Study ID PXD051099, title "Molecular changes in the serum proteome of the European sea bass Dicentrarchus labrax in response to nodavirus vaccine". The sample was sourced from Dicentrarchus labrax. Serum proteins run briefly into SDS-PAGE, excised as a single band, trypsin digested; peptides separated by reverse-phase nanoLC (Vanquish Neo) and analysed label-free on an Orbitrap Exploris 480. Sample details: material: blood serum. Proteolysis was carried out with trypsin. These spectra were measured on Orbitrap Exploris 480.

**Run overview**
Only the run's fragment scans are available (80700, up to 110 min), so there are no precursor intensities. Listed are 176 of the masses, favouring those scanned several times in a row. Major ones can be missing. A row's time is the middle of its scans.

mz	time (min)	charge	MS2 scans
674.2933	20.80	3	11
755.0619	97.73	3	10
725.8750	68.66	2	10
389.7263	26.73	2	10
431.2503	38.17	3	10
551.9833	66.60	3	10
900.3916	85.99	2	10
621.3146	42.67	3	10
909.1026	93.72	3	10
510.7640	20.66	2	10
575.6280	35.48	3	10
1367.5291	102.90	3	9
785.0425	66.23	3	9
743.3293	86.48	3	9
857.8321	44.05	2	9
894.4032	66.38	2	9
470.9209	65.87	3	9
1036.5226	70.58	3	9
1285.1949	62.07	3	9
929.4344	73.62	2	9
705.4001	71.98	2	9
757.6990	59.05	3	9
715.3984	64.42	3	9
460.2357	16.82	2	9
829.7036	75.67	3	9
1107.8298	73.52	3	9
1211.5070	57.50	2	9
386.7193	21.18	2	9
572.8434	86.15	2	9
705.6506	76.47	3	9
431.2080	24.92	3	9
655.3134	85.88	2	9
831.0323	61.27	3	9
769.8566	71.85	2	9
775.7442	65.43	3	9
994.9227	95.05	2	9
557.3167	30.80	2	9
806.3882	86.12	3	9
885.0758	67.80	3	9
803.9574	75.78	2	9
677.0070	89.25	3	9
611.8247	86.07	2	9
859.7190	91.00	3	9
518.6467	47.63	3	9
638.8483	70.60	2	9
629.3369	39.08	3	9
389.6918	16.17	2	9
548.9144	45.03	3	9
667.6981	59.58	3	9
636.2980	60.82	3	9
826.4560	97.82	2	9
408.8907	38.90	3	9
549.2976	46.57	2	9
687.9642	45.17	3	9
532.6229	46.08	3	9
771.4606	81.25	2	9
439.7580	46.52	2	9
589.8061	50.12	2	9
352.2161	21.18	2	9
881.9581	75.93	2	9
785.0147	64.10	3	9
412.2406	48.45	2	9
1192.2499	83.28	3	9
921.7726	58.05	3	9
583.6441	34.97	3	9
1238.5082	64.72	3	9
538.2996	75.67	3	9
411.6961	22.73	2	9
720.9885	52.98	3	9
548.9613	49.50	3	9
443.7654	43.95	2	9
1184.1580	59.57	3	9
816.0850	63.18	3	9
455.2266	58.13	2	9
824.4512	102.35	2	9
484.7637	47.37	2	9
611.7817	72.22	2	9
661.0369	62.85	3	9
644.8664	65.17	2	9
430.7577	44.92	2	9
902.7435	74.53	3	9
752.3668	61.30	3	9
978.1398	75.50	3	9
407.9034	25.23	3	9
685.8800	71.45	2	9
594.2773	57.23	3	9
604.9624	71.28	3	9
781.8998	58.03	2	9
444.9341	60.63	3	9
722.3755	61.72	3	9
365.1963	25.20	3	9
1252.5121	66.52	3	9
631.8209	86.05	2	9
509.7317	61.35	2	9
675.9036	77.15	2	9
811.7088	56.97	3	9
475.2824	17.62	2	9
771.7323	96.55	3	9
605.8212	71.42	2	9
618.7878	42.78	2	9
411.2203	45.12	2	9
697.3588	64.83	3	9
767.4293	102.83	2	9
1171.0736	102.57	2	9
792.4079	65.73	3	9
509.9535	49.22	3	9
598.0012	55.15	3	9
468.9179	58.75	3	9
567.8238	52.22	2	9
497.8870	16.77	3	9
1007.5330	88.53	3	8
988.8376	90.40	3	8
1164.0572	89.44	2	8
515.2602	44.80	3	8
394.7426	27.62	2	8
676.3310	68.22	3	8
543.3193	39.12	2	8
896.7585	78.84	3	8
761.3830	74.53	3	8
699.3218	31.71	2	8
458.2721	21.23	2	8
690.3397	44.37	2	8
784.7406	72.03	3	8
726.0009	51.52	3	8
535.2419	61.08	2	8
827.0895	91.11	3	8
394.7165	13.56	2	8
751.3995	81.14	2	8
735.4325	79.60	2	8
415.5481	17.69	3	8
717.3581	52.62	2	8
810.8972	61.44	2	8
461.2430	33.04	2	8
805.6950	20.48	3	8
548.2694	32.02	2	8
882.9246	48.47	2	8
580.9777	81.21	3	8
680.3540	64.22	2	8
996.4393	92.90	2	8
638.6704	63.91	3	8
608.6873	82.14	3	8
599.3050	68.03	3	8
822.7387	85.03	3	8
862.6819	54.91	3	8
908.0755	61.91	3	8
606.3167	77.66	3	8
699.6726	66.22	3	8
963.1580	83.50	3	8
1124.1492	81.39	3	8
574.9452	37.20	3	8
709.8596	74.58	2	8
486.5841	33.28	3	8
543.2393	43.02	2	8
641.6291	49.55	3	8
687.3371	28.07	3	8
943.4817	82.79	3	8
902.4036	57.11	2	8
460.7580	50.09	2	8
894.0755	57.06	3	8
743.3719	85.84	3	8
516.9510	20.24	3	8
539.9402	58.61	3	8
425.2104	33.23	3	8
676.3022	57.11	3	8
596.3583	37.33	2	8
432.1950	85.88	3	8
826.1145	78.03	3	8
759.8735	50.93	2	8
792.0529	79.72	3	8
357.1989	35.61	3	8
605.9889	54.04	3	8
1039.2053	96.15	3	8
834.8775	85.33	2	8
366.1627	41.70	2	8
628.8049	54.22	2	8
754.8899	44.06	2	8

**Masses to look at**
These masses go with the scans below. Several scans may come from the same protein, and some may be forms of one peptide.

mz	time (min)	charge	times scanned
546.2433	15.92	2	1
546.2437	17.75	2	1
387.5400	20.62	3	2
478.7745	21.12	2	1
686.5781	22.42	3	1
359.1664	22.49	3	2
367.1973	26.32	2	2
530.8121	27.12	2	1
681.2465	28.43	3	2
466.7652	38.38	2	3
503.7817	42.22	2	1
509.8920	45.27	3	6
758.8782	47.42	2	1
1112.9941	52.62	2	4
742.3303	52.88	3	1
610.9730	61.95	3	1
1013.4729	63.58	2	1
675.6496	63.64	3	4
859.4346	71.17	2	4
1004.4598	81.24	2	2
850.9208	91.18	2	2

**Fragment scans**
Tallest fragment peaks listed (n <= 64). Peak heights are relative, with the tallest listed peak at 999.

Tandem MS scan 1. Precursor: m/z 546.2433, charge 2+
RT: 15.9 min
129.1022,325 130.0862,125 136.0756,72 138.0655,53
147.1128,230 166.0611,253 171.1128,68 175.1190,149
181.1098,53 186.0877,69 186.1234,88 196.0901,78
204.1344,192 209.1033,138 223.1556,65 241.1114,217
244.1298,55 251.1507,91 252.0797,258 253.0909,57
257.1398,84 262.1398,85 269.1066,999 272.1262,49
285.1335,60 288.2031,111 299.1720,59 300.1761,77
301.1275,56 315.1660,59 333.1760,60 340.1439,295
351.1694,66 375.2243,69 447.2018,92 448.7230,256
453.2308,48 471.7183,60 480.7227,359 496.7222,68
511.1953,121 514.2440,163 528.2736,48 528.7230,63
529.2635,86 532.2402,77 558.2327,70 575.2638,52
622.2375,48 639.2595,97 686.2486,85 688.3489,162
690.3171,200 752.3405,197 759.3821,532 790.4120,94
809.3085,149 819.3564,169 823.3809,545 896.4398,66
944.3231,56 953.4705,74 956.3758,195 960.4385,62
Best hit: MHALQC[Carbamidomethyl]M[Oxidation]GK, probability 99%
Source protein: Complement component C7 (c7a, A0A8C4GTQ5)
Peaks accounted for:
147.1128 y1
204.1344 y2
351.1694 y3
511.1953 y4
639.2595 y5
752.3405 y6
823.3809 y7
960.4385 y8
480.7227 y8(2+)
269.1066 b2
340.1439 b3
453.2308 b4
129.1022 y1-H2O
130.0862 y1-NH3
186.1234 y2-H2O
447.2018 y4-CH4SO
575.2638 y5-CH4SO
622.2375 y5-NH3
688.3489 y6-CH4SO
759.3821 y7-CH4SO
896.4398 y8-CH4SO
448.7230 y8-CH4SO(2+)
241.1114 a2
514.2440 precursor-CH4SO(2+)

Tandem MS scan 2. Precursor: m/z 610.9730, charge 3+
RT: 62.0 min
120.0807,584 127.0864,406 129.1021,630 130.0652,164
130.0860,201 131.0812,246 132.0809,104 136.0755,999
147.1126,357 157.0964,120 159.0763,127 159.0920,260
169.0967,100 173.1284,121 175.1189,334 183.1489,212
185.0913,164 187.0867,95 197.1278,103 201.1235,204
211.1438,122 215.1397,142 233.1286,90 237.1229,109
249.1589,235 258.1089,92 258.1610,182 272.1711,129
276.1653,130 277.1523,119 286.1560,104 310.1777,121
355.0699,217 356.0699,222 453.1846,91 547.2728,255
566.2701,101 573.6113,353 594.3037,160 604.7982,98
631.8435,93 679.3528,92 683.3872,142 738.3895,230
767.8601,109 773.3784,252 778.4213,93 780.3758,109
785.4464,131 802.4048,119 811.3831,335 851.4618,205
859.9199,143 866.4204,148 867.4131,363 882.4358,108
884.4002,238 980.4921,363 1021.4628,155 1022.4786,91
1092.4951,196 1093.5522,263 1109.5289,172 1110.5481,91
Best hit: VWSNNHLLSWYQQR, probability 99%
Source protein: Ig-like domain-containing protein (A0A8P4GGW4)
Peaks accounted for:
175.1189 y1
594.3037 y4
780.3758 y5
867.4131 y6
980.4921 y7
773.3784 y12(2+)
866.4204 y13(2+)
286.1560 b2
258.1610 a2
453.1846 internal SNNH
136.0755 immonium Y
159.0920 immonium W

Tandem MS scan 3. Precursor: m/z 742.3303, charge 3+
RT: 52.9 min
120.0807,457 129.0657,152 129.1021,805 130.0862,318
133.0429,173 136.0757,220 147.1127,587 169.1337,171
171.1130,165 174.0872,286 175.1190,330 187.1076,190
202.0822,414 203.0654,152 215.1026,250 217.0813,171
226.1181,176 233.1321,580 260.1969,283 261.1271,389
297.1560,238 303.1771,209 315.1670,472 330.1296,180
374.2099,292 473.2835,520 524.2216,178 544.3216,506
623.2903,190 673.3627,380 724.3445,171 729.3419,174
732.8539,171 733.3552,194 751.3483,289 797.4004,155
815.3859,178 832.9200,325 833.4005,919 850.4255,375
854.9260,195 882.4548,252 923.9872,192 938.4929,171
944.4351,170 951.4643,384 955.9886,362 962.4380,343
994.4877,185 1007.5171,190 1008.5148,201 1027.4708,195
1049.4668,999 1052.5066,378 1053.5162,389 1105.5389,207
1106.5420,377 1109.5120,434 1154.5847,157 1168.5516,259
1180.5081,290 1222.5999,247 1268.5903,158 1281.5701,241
Best hit: IGEDATAASQTMSEC[Carbamidomethyl]EAGLQR, probability 99%
Source protein: Complement component C7 (c7a, A0A8C4GTQ5)
Peaks accounted for:
175.1190 y1
303.1771 y2
473.2835 y4
544.3216 y5
673.3627 y6
833.4005 y7
962.4380 y8
1049.4668 y9
1180.5081 y10
171.1130 b2
729.3419 b8
944.4351 b10
815.3859 y7-H2O
1027.4708 b11-H2O
315.1670 internal ATAA
133.0429 immonium C(cam)

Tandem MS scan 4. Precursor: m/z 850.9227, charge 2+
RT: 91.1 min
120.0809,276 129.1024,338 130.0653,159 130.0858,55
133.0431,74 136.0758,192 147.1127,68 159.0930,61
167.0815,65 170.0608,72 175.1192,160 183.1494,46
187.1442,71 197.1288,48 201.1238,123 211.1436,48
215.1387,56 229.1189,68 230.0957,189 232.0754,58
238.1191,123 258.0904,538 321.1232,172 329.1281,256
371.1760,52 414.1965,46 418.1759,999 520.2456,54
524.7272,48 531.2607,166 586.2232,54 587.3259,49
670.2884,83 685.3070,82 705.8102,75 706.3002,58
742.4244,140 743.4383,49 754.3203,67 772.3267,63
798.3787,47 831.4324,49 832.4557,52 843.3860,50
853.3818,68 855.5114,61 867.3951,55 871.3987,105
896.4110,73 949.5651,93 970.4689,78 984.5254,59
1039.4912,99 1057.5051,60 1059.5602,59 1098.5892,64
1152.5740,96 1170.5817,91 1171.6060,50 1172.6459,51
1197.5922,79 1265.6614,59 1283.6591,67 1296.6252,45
Best hit: C[Pyro-carbamidomethyl]KGEQVSVVSILPC[Carbamidomethyl]AA, probability 70%
Source protein: Complement component C7 (c7a, A0A8C4GTQ5), if the peptide is right
Peaks accounted for:
321.1232 y3
418.1759 y4
531.2607 y5
329.1281 b3
586.2232 b5
772.3267 b7
871.3987 b8
970.4689 b9
1057.5051 b10
1170.5817 b11
1283.6591 b12
754.3203 b7-H2O
853.3818 b8-H2O
1039.4912 b10-H2O
520.2456 b10-H2O(2+)
1152.5740 b11-H2O
1265.6614 b12-H2O
371.1760 internal LPC[Carbamidomethyl]
414.1965 internal GEQV
133.0431 immonium C(cam)

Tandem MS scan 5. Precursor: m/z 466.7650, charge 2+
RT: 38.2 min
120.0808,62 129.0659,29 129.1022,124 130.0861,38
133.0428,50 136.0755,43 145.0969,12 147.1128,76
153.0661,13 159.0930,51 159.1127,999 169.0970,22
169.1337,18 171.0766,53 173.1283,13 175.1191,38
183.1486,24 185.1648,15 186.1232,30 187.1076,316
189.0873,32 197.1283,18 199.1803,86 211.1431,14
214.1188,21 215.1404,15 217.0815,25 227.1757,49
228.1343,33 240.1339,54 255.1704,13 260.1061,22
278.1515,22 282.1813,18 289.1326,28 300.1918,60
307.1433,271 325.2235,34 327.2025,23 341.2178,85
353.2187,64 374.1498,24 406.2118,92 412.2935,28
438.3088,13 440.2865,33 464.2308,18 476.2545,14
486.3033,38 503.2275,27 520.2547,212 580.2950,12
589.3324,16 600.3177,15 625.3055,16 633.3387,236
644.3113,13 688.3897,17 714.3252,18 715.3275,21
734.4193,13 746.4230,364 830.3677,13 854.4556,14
Best hit: SVLLNVC[Carbamidomethyl]K, probability 99%
Source protein: Complement component C7 (c7a, A0A8C4GTQ5)
Peaks accounted for:
147.1128 y1
307.1433 y2
406.2118 y3
520.2547 y4
633.3387 y5
746.4230 y6
187.1076 b2
300.1918 b3
129.1022 y1-H2O
130.0861 y1-NH3
289.1326 y2-H2O
503.2275 y4-NH3
169.0970 b2-H2O
282.1813 b3-H2O
159.1127 a2
186.1232 internal NV-CO
199.1803 internal LL-CO
214.1188 internal NV
227.1757 internal LL
228.1343 internal LN
260.1061 internal VC[Carbamidomethyl]
327.2025 internal LNV
341.2178 internal LLN
374.1498 internal NVC[Carbamidomethyl]
440.2865 internal VLLN
133.0428 immonium C(cam)

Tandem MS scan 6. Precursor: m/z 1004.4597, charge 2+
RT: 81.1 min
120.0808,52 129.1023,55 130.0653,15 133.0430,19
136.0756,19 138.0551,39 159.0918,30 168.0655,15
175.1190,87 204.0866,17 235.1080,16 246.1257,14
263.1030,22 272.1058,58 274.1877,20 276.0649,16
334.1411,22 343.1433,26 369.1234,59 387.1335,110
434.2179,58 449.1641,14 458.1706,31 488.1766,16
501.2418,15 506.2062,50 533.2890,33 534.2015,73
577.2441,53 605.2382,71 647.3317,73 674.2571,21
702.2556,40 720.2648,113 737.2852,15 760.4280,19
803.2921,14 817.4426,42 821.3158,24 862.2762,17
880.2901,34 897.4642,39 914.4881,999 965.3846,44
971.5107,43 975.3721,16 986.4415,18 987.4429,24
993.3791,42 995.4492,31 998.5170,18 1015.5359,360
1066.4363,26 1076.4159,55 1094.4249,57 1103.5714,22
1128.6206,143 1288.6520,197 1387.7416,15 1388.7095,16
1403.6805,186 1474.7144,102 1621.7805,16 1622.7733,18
Best hit: C[Pyro-carbamidomethyl]KDFADC[Carbamidomethyl]LTPGLNVC[Carbamidomethyl]VR, probability 75%
Source protein: Complement component C7 (c7a, A0A8C4GTQ5), if the peptide is right
Peaks accounted for:
175.1190 y1
274.1877 y2
434.2179 y3
533.2890 y4
647.3317 y5
817.4426 y7
914.4881 y8
1015.5359 y9
1128.6206 y10
1288.6520 y11
1403.6805 y12
1474.7144 y13
1621.7805 y14
272.1058 b2
387.1335 b3
534.2015 b4
605.2382 b5
720.2648 b6
880.2901 b7
993.3791 b8
1094.4249 b9
897.4642 y8-NH3
998.5170 y9-NH3
369.1234 b3-H2O
702.2556 b6-H2O
975.3721 b8-H2O
1076.4159 b9-H2O
506.2062 a4
577.2441 a5
965.3846 a8
1066.4363 a9
995.4492 precursor-H2O(2+)
235.1080 internal DF-CO
263.1030 internal DF
276.0649 internal DC[Carbamidomethyl]
334.1411 internal DFA
449.1641 internal DFAD
120.0808 immonium F
133.0430 immonium C(cam)
1622.7733 y14 iso1

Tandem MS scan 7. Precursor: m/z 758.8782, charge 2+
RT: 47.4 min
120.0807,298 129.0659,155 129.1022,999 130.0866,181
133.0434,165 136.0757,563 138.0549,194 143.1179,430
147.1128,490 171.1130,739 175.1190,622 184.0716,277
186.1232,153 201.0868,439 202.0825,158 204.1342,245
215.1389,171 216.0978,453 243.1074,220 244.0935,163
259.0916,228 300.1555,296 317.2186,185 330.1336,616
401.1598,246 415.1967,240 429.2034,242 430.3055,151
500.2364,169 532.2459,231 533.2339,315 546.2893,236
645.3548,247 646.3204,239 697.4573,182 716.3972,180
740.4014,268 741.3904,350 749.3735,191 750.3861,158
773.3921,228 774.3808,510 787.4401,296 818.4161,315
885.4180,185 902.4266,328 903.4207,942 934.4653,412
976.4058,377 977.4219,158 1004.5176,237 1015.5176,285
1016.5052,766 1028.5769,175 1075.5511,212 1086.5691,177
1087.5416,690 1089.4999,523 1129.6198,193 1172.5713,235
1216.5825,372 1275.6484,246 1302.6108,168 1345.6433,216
Best hit: GSGADTDDTPAVLAVK, probability 90%
Source protein: Delta-aminolevulinic acid dehydratase (alad, A0A8P4FZ35)
Peaks accounted for:
147.1128 y1
317.2186 y3
430.3055 y4
697.4573 y7
1028.5769 y10
1129.6198 y11
202.0825 b3
129.1022 y1-H2O
130.0866 y1-NH3
184.0716 b3-H2O

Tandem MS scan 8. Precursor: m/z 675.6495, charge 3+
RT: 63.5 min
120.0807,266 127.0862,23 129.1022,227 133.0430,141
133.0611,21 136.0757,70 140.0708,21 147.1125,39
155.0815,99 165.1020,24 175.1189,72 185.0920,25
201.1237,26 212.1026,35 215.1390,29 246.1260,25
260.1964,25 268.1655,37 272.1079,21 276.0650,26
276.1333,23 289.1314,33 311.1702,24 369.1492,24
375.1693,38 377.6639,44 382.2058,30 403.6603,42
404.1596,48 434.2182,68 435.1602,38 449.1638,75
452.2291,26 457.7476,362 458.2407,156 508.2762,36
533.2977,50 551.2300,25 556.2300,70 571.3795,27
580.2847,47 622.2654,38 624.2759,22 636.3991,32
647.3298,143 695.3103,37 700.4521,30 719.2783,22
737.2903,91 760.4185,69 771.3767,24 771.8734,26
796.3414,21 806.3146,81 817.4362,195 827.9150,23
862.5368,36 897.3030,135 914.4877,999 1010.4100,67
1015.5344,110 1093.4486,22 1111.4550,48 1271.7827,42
Best hit: C[Carbamidomethyl]KDFADC[Carbamidomethyl]LTPGLNVC[Carbamidomethyl]VR, probability 99%
Source protein: Complement component C7 (c7a, A0A8C4GTQ5)
Peaks accounted for:
175.1189 y1
434.2182 y3
647.3298 y5
760.4185 y6
817.4362 y7
914.4877 y8
457.7476 y8(2+)
1015.5344 y9
508.2762 y9(2+)
289.1314 b2
404.1596 b3
551.2300 b4
622.2654 b5
737.2903 b6
369.1492 b6(2+)
449.1638 b7(2+)
1010.4100 b8
1111.4550 b9
556.2300 b9(2+)
272.1079 b2-NH3
719.2783 b6-H2O
1093.4486 b9-H2O
133.0430 a1
127.0862 internal PG-CO
155.0815 internal PG
215.1390 internal LT
268.1655 internal PGL
276.0650 internal DC[Carbamidomethyl]
375.1693 internal C[Carbamidomethyl]LT
382.2058 internal PGLN
120.0807 immonium F

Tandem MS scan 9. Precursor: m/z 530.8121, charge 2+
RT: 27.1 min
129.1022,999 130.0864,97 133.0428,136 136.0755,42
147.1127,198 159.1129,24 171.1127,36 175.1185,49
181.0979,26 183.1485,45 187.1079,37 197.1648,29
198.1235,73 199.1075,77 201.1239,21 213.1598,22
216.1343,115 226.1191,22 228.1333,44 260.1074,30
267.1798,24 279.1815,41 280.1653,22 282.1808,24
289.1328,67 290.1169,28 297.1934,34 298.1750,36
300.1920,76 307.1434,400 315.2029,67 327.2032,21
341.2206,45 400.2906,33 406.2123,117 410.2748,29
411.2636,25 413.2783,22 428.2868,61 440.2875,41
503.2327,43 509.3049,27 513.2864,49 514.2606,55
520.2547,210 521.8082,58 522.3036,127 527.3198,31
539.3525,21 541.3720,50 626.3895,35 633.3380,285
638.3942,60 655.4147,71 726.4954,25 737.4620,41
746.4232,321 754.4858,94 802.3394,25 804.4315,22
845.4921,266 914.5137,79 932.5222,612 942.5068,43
Compared with scan 5, this peptide measures about 128.09 Da heavier. Shared peaks include scan 5's y1, y2, y3, y4, y5 and y6. Shifted by that mass: scan 5's b2 to 315.2029 (b3 here), b3 to 428.2868 (b4 here).
Best hit: KSVLLNVC[Carbamidomethyl]K, probability 99%
Source protein: Complement component C7 (c7a, A0A8C4GTQ5)
Peaks accounted for:
147.1127 y1
307.1434 y2
406.2123 y3
520.2547 y4
633.3380 y5
746.4232 y6
845.4921 y7
932.5222 y8
216.1343 b2
315.2029 b3
428.2868 b4
541.3720 b5
655.4147 b6
754.4858 b7
914.5137 b8
129.1022 y1-H2O
130.0864 y1-NH3
289.1328 y2-H2O
290.1169 y2-NH3
503.2327 y4-NH3
198.1235 b2-H2O
199.1075 b2-NH3
297.1934 b3-H2O
298.1750 b3-NH3
410.2748 b4-H2O
411.2636 b4-NH3
737.4620 b7-NH3
400.2906 a4
521.8082 precursor-H2O(2+)
522.3036 precursor-NH3(2+)
159.1129 internal SV-CO
187.1079 internal SV
213.1598 internal VL
228.1333 internal LN
260.1074 internal VC[Carbamidomethyl]
282.1808 internal SVL-H2O
300.1920 internal SVL
327.2032 internal LNV
341.2206 internal LLN
413.2783 internal SVLL
440.2875 internal VLLN
133.0428 immonium C(cam)

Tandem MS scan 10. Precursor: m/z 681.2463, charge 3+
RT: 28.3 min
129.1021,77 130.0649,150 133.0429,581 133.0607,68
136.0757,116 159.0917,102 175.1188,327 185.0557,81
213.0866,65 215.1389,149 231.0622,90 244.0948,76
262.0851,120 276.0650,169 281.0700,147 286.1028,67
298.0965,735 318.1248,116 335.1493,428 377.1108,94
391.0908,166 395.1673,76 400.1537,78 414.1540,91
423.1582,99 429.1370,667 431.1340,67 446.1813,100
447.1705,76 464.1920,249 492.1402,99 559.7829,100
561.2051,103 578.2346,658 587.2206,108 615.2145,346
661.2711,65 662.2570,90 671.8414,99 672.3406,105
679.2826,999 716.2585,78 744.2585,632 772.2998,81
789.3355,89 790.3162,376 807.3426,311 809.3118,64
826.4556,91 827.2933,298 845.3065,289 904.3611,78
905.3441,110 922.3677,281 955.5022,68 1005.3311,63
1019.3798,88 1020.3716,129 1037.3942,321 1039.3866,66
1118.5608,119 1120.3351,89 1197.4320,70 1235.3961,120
Best hit: C[Carbamidomethyl]HMWETC[Carbamidomethyl]DDQTNEC[Carbamidomethyl]R, probability 99%
Source protein: Complement component C7 (c7a, A0A8C4GTQ5)
Peaks accounted for:
175.1188 y1
335.1493 y2
464.1920 y3
578.2346 y4
679.2826 y5
807.3426 y6
922.3677 y7
1037.3942 y8
1197.4320 y9
298.0965 b2
429.1370 b3
615.2145 b4
744.2585 b5
845.3065 b6
423.1582 b6(2+)
1005.3311 b7
1235.3961 b9
318.1248 y2-NH3
446.1813 y3-H2O
561.2051 y4-NH3
661.2711 y5-H2O
662.2570 y5-NH3
789.3355 y6-H2O
790.3162 y6-NH3
395.1673 y6-H2O(2+)
904.3611 y7-H2O
905.3441 y7-NH3
1019.3798 y8-H2O
1020.3716 y8-NH3
827.2933 b6-H2O
414.1540 b6-H2O(2+)
133.0429 a1
587.2206 a4
716.2585 a5
231.0622 internal DD
244.0948 internal DQ
262.0851 internal TC[Carbamidomethyl]
276.0650 internal C[Carbamidomethyl]D
377.1108 internal TC[Carbamidomethyl]D
391.0908 internal C[Carbamidomethyl]DD
447.1705 internal MWE
492.1402 internal TC[Carbamidomethyl]DD
159.0917 immonium W

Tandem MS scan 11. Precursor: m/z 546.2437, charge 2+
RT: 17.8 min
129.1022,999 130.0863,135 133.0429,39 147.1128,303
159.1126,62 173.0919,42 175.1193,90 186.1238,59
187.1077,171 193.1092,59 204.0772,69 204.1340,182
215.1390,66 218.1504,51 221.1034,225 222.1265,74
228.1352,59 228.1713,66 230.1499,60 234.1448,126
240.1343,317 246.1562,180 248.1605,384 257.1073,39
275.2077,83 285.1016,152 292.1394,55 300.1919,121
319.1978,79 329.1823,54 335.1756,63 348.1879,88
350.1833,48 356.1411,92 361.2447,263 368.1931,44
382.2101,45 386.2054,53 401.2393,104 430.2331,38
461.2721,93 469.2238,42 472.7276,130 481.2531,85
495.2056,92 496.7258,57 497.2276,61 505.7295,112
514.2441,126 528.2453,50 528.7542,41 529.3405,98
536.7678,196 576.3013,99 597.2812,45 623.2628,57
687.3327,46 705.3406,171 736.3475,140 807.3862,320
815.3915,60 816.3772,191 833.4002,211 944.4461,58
Best hit: M[Oxidation]HALQC[Carbamidomethyl]MGK, probability 99%
Source protein: Complement component C7 (c7a, A0A8C4GTQ5)
Peaks accounted for:
147.1128 y1
204.1340 y2
335.1756 y3
495.2056 y4
623.2628 y5
736.3475 y6
807.3862 y7
944.4461 y8
472.7276 y8(2+)
285.1016 b2
356.1411 b3
469.2238 b4
597.2812 b5
129.1022 y1-H2O
130.0863 y1-NH3
186.1238 y2-H2O
187.1077 y2-NH3
221.1034 b2-CH4SO
292.1394 b3-CH4SO
257.1073 a2
514.2441 precursor-CH4SO(2+)
133.0429 immonium C(cam)

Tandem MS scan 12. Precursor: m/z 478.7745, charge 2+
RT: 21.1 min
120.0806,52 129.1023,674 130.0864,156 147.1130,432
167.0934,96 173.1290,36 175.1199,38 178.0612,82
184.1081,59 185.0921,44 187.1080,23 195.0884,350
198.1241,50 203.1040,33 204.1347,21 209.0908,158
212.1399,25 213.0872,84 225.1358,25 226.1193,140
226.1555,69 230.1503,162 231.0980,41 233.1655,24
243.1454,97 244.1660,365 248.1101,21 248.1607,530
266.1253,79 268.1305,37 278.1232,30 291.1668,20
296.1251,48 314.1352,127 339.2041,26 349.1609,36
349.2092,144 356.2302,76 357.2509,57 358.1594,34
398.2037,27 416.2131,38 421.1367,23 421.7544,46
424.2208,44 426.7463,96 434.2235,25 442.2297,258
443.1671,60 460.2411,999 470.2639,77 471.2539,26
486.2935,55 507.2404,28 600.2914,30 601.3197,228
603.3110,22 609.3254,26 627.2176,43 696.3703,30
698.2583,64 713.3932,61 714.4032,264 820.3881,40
Best hit: KVQEDIPK, probability 90% or KVQDEIPK, probability 5%
These differ by one swap of neighbours.
Source protein: Interleukin-1 receptor-associated kinase 3 (irak3, A0A8P4KMS2)
Peaks accounted for (first sequence):
147.1130 y1
244.1660 y2
357.2509 y3
601.3197 y5
356.2302 b3
129.1023 y1-H2O
130.0864 y1-NH3
226.1555 y2-H2O
339.2041 b3-NH3
470.2639 precursor-NH3(2+)
358.1594 internal EDI

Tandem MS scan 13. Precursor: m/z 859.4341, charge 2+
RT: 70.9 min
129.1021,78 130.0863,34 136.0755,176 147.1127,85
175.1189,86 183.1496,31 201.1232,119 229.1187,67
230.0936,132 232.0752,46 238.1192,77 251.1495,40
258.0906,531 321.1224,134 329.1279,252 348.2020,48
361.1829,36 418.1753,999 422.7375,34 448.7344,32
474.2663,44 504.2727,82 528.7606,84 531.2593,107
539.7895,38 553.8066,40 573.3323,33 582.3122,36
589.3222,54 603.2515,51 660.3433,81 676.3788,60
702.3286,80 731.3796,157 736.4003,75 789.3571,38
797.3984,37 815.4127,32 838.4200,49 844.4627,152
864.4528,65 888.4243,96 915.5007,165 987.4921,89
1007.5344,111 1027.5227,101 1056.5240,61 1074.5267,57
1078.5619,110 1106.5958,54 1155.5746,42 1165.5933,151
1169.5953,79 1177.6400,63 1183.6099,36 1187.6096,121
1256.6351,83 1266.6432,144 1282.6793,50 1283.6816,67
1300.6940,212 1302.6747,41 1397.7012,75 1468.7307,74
Best hit: C[Carbamidomethyl]KGEQVSVVSILPC[Carbamidomethyl]AA, probability 99%
Source protein: Complement component C7 (c7a, A0A8C4GTQ5)
Peaks accounted for:
321.1224 y3
418.1753 y4
531.2593 y5
731.3796 y7
603.2515 b5
702.3286 b6
789.3571 b7
888.4243 b8
987.4921 b9
1074.5267 b10
1187.6096 b11
1300.6940 b12
329.1279 b3-NH3
1056.5240 b10-H2O
528.7606 b10-H2O(2+)
1169.5953 b11-H2O
1282.6793 b12-H2O
201.1232 internal SI
230.0936 internal PC[Carbamidomethyl]-CO
232.0752 internal C[Carbamidomethyl]A
258.0906 internal PC[Carbamidomethyl]
1283.6816 b12-H2O iso1

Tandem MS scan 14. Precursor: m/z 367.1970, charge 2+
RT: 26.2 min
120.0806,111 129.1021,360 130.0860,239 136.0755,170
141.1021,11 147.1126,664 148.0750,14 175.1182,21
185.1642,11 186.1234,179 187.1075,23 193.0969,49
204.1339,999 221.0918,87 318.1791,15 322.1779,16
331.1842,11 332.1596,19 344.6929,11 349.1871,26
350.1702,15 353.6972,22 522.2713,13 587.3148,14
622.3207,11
Best hit: no confident match

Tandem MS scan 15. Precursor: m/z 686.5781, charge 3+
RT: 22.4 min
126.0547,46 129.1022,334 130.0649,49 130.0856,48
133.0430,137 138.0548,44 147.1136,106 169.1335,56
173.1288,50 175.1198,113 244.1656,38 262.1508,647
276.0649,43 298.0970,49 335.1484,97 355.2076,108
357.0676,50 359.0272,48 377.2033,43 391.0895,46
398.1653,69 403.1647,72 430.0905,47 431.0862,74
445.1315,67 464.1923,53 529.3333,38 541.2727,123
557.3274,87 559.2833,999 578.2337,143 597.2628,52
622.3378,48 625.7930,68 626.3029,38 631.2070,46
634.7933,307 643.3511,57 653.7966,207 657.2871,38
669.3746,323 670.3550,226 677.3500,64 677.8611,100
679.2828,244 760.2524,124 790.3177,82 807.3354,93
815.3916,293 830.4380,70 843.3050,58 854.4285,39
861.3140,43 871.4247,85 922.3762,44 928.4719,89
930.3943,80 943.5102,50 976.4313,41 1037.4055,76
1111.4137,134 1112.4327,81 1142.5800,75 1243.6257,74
Against scan 10, this peptide measures about 16.00 Da heavier. The peaks in common include that scan's y1, y2, y3, y4, y5, y6, y7 and y8. Shifted by that mass: that scan's b3 to 445.1315, b4 to 631.2070, b5 to 760.2524, b6 to 861.3140.
Best hit: C[Carbamidomethyl]HM[Oxidation]WETC[Carbamidomethyl]DDQTNEC[Carbamidomethyl]R, probability 99%
Source protein: Complement component C7 (c7a, A0A8C4GTQ5)
Peaks accounted for:
175.1198 y1
335.1484 y2
464.1923 y3
578.2337 y4
679.2828 y5
807.3354 y6
922.3762 y7
1037.4055 y8
298.0970 b2
445.1315 b3
631.2070 b4
760.2524 b5
861.3140 b6
790.3177 y6-NH3
843.3050 b6-H2O
133.0430 a1

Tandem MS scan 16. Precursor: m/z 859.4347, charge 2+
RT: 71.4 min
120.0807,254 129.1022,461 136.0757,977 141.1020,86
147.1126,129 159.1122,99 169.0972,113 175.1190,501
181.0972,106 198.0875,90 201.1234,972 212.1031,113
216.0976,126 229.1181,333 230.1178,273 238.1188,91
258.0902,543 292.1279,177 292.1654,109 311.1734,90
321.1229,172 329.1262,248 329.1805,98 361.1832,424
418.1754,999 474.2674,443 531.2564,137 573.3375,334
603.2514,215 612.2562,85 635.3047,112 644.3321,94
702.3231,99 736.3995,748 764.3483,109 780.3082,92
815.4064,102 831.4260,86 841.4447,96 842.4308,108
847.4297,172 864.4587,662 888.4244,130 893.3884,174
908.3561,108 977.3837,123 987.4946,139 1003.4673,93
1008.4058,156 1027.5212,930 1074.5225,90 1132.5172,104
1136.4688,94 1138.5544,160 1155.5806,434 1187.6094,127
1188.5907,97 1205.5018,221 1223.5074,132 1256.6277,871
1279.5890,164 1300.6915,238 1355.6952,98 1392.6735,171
Same precursor as scan 13 and at about the same time. Shared peaks include that scan's b8, b9, b10, b11, b12, y3, y4 and y5.
Best hit: C[Carbamidomethyl]KGEQVSVVSILPC[Carbamidomethyl]AA, probability 99%
Source protein: Complement component C7 (c7a, A0A8C4GTQ5)
Peaks accounted for:
321.1229 y3
418.1754 y4
531.2564 y5
603.2514 b5
702.3231 b6
888.4244 b8
987.4946 b9
1074.5225 b10
1187.6094 b11
1300.6915 b12
1355.6952 y13-NH3
329.1262 b3-NH3

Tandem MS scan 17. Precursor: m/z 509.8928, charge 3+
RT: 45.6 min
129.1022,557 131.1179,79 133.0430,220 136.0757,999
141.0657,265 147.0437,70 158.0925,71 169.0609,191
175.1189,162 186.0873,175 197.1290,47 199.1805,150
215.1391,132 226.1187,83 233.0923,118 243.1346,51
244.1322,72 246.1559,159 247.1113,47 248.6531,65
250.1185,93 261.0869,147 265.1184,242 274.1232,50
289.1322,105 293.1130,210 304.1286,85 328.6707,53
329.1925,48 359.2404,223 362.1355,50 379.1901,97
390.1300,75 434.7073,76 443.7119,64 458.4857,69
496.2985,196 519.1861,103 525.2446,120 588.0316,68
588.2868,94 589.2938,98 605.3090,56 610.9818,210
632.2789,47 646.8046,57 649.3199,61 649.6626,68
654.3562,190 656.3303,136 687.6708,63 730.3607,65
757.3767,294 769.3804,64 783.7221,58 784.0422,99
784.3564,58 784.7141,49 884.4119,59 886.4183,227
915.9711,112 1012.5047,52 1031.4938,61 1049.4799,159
Best hit: no peptide assigned

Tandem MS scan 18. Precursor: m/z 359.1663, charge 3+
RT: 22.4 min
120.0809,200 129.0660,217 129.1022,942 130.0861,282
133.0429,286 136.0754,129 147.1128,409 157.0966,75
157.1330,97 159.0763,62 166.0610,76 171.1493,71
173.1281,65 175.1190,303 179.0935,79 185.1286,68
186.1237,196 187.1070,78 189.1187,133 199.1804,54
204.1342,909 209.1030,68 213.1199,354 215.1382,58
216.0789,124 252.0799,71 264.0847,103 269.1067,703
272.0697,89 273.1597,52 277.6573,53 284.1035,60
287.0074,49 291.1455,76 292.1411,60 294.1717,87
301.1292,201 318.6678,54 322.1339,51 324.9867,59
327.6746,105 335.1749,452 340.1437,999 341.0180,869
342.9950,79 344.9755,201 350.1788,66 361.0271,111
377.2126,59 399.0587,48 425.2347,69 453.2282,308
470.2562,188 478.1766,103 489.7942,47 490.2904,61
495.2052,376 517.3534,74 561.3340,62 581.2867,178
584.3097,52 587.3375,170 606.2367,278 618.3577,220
Compared with scan 1, this peptide measures about 15.99 Da lighter. Recurring here: that scan's b2, b3, b4, y1 and y2. Shifted by that mass: scan 1's y3 to 335.1749, y4 to 495.2052.
Best hit: MHALQC[Carbamidomethyl]MGK, probability 99%
Source protein: Complement component C7 (c7a, A0A8C4GTQ5)
Peaks accounted for:
147.1128 y1
204.1342 y2
335.1749 y3
495.2052 y4
269.1067 b2
340.1437 b3
453.2282 b4
581.2867 b5
291.1455 b5(2+)
129.1022 y1-H2O
130.0861 y1-NH3
186.1237 y2-H2O
187.1070 y2-NH3
478.1766 y4-NH3
606.2367 y5-NH3
322.1339 b3-H2O
425.2347 a4
157.1330 internal AL-CO
185.1286 internal AL
209.1030 internal HA
133.0429 immonium C(cam)

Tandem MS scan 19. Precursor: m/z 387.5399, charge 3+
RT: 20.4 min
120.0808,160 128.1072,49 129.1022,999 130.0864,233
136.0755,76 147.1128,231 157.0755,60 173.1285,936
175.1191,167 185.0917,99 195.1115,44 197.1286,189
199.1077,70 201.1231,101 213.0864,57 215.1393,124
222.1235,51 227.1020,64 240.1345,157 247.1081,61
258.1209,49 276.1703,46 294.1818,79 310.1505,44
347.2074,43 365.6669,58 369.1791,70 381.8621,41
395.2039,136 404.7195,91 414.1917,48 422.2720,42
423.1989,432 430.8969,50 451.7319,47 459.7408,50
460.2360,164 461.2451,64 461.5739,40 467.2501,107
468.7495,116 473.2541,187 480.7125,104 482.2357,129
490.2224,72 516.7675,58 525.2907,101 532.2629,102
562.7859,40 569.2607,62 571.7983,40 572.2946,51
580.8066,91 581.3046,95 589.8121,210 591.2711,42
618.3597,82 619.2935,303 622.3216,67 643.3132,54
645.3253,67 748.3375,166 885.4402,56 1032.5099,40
Best hit: no reliable match

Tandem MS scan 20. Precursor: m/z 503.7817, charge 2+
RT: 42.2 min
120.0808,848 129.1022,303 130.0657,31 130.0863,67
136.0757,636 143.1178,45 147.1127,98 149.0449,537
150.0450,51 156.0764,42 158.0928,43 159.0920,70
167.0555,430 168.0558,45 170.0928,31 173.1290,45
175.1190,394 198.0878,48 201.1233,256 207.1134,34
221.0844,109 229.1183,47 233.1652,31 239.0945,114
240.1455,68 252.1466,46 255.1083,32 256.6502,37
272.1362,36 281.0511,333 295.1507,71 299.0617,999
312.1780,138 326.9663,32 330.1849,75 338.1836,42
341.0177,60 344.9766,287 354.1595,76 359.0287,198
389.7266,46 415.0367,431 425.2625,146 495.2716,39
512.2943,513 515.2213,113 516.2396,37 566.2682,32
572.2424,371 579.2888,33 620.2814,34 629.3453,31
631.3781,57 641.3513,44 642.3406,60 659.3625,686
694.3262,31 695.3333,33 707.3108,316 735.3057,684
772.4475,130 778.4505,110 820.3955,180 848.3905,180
Best hit: DIFADKLGK, probability 45%
Source protein: Cofilin 1 (non-muscle), like (cfl1l, A0A8P4KJX5), if the peptide is right
Peaks accounted for:
147.1127 y1
631.3781 y6
778.4505 y7
389.7266 y7(2+)
229.1183 b2
129.1022 y1-H2O
130.0863 y1-NH3
201.1233 a2
495.2716 precursor-NH3(2+)
120.0808 immonium F

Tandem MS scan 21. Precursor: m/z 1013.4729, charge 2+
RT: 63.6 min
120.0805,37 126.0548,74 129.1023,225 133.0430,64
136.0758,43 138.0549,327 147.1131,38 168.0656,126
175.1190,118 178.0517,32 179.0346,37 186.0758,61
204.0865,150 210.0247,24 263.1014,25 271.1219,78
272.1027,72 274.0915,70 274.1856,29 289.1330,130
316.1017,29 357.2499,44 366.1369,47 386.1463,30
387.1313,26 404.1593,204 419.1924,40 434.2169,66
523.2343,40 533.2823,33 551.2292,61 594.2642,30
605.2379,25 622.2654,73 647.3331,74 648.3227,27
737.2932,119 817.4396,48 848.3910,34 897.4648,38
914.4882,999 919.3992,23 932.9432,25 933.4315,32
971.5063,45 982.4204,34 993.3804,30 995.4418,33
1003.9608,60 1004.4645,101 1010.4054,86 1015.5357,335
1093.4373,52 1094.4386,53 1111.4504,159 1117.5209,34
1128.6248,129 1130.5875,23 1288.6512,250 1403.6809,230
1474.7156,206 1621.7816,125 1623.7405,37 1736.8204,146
Best hit: C[Carbamidomethyl]KDFADC[Carbamidomethyl]LTPGLNVC[Carbamidomethyl]VR with an M+1 precursor, probability 99%
Source protein: Complement component C7 (c7a, A0A8C4GTQ5)
Peaks accounted for:
175.1190 y1
274.1856 y2
434.2169 y3
533.2823 y4
647.3331 y5
817.4396 y7
914.4882 y8
1015.5357 y9
1128.6248 y10
1288.6512 y11
1403.6809 y12
1474.7156 y13
1621.7816 y14
1736.8204 y15
289.1330 b2
404.1593 b3
551.2292 b4
622.2654 b5
737.2932 b6
1010.4054 b8
1111.4504 b9
897.4648 y8-NH3
271.1219 b2-H2O
272.1027 b2-NH3
386.1463 b3-H2O
387.1313 b3-NH3
605.2379 b5-NH3
993.3804 b8-NH3
1093.4373 b9-H2O
1094.4386 b9-NH3
133.0430 a1
523.2343 a4
1003.9608 precursor-H2O(2+)
1004.4645 precursor-NH3(2+)
263.1014 internal DF
120.0805 immonium F

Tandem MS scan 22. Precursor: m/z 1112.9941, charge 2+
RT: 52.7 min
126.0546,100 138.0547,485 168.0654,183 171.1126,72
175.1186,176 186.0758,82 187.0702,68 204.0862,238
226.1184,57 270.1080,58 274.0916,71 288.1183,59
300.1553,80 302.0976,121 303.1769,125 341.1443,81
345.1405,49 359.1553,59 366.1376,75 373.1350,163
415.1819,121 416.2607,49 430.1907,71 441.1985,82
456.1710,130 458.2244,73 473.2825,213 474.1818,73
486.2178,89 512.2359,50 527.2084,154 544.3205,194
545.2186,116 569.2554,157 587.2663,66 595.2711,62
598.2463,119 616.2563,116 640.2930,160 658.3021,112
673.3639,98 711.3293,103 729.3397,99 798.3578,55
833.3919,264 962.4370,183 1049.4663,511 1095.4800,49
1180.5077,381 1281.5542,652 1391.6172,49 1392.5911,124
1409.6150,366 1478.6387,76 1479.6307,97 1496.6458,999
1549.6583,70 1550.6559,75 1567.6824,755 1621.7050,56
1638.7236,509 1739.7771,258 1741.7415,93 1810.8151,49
Same neutral mass as scan 3, at another charge and at about the same time. The peaks in common include that scan's y2, y4, y5, y6, y7, y8, y9 and y10.
Best hit: IGEDATAASQTMSEC[Carbamidomethyl]EAGLQR, probability 99%
Source protein: Complement component C7 (c7a, A0A8C4GTQ5)
Peaks accounted for:
175.1186 y1
303.1769 y2
416.2607 y3
473.2825 y4
544.3205 y5
673.3639 y6
833.3919 y7
962.4370 y8
1049.4663 y9
1180.5077 y10
1281.5542 y11
1409.6150 y12
1496.6458 y13
1567.6824 y14
1638.7236 y15
1739.7771 y16
1810.8151 y17
171.1126 b2
300.1553 b3
415.1819 b4
486.2178 b5
587.2663 b6
658.3021 b7
729.3397 b8
1392.5911 b14
1478.6387 y13-H2O
1479.6307 y13-NH3
1549.6583 y14-H2O
1550.6559 y14-NH3
1621.7050 y15-NH3
569.2554 b6-H2O
640.2930 b7-H2O
711.3293 b8-H2O
798.3578 b9-H2O
458.2244 a5
187.0702 internal GE
270.1080 internal DAT-H2O
288.1183 internal DAT
302.0976 internal GED
359.1553 internal DATA
373.1350 internal GEDA

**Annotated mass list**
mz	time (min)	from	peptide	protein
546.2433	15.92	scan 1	MHALQC[Carbamidomethyl]M[Oxidation]GK	c7a
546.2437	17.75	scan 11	M[Oxidation]HALQC[Carbamidomethyl]MGK	c7a
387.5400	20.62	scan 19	unknown	-
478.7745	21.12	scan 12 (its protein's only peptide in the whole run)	KVQEDIPK	irak3 (rests on one peptide)
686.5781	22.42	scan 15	C[Carbamidomethyl]HM[Oxidation]WETC[Carbamidomethyl]DDQTNEC[Carbamidomethyl]R	c7a
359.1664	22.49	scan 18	MHALQC[Carbamidomethyl]MGK	c7a
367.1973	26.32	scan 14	unknown	-
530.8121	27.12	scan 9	KSVLLNVC[Carbamidomethyl]K	c7a
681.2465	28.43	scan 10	C[Carbamidomethyl]HMWETC[Carbamidomethyl]DDQTNEC[Carbamidomethyl]R	c7a
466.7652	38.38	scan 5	SVLLNVC[Carbamidomethyl]K	c7a
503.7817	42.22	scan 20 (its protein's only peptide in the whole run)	DIFADKLGK (only a guess)	cfl1l, if the peptide is right (rests on one peptide)
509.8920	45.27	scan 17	unknown	-
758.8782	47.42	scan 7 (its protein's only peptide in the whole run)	GSGADTDDTPAVLAVK	alad (rests on one peptide)
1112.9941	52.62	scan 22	IGEDATAASQTMSEC[Carbamidomethyl]EAGLQR	c7a
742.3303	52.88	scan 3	IGEDATAASQTMSEC[Carbamidomethyl]EAGLQR	c7a
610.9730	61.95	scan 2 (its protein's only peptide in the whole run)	VWSNNHLLSWYQQR	Ig-like domain-containing protein (A0A8P4GGW4) (rests on one peptide)
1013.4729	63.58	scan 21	C[Carbamidomethyl]KDFADC[Carbamidomethyl]LTPGLNVC[Carbamidomethyl]VR with an M+1 precursor	c7a
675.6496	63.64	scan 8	C[Carbamidomethyl]KDFADC[Carbamidomethyl]LTPGLNVC[Carbamidomethyl]VR	c7a
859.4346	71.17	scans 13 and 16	C[Carbamidomethyl]KGEQVSVVSILPC[Carbamidomethyl]AA	c7a
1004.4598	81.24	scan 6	C[Pyro-carbamidomethyl]KDFADC[Carbamidomethyl]LTPGLNVC[Carbamidomethyl]VR (uncertain)	c7a, if the peptide is right
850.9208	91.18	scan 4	C[Pyro-carbamidomethyl]KGEQVSVVSILPC[Carbamidomethyl]AA (uncertain)	c7a, if the peptide is right

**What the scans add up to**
- Scans 1, 3, 5, 8, 9, 10, 11, 13, 15, 16, 18, 21 and 22: 7 peptides of Complement component C7 (c7a, A0A8C4GTQ5). These scans cover residues 733-750 and 773-841 of its 841 residues. Scans 4 and 6 may belong here too.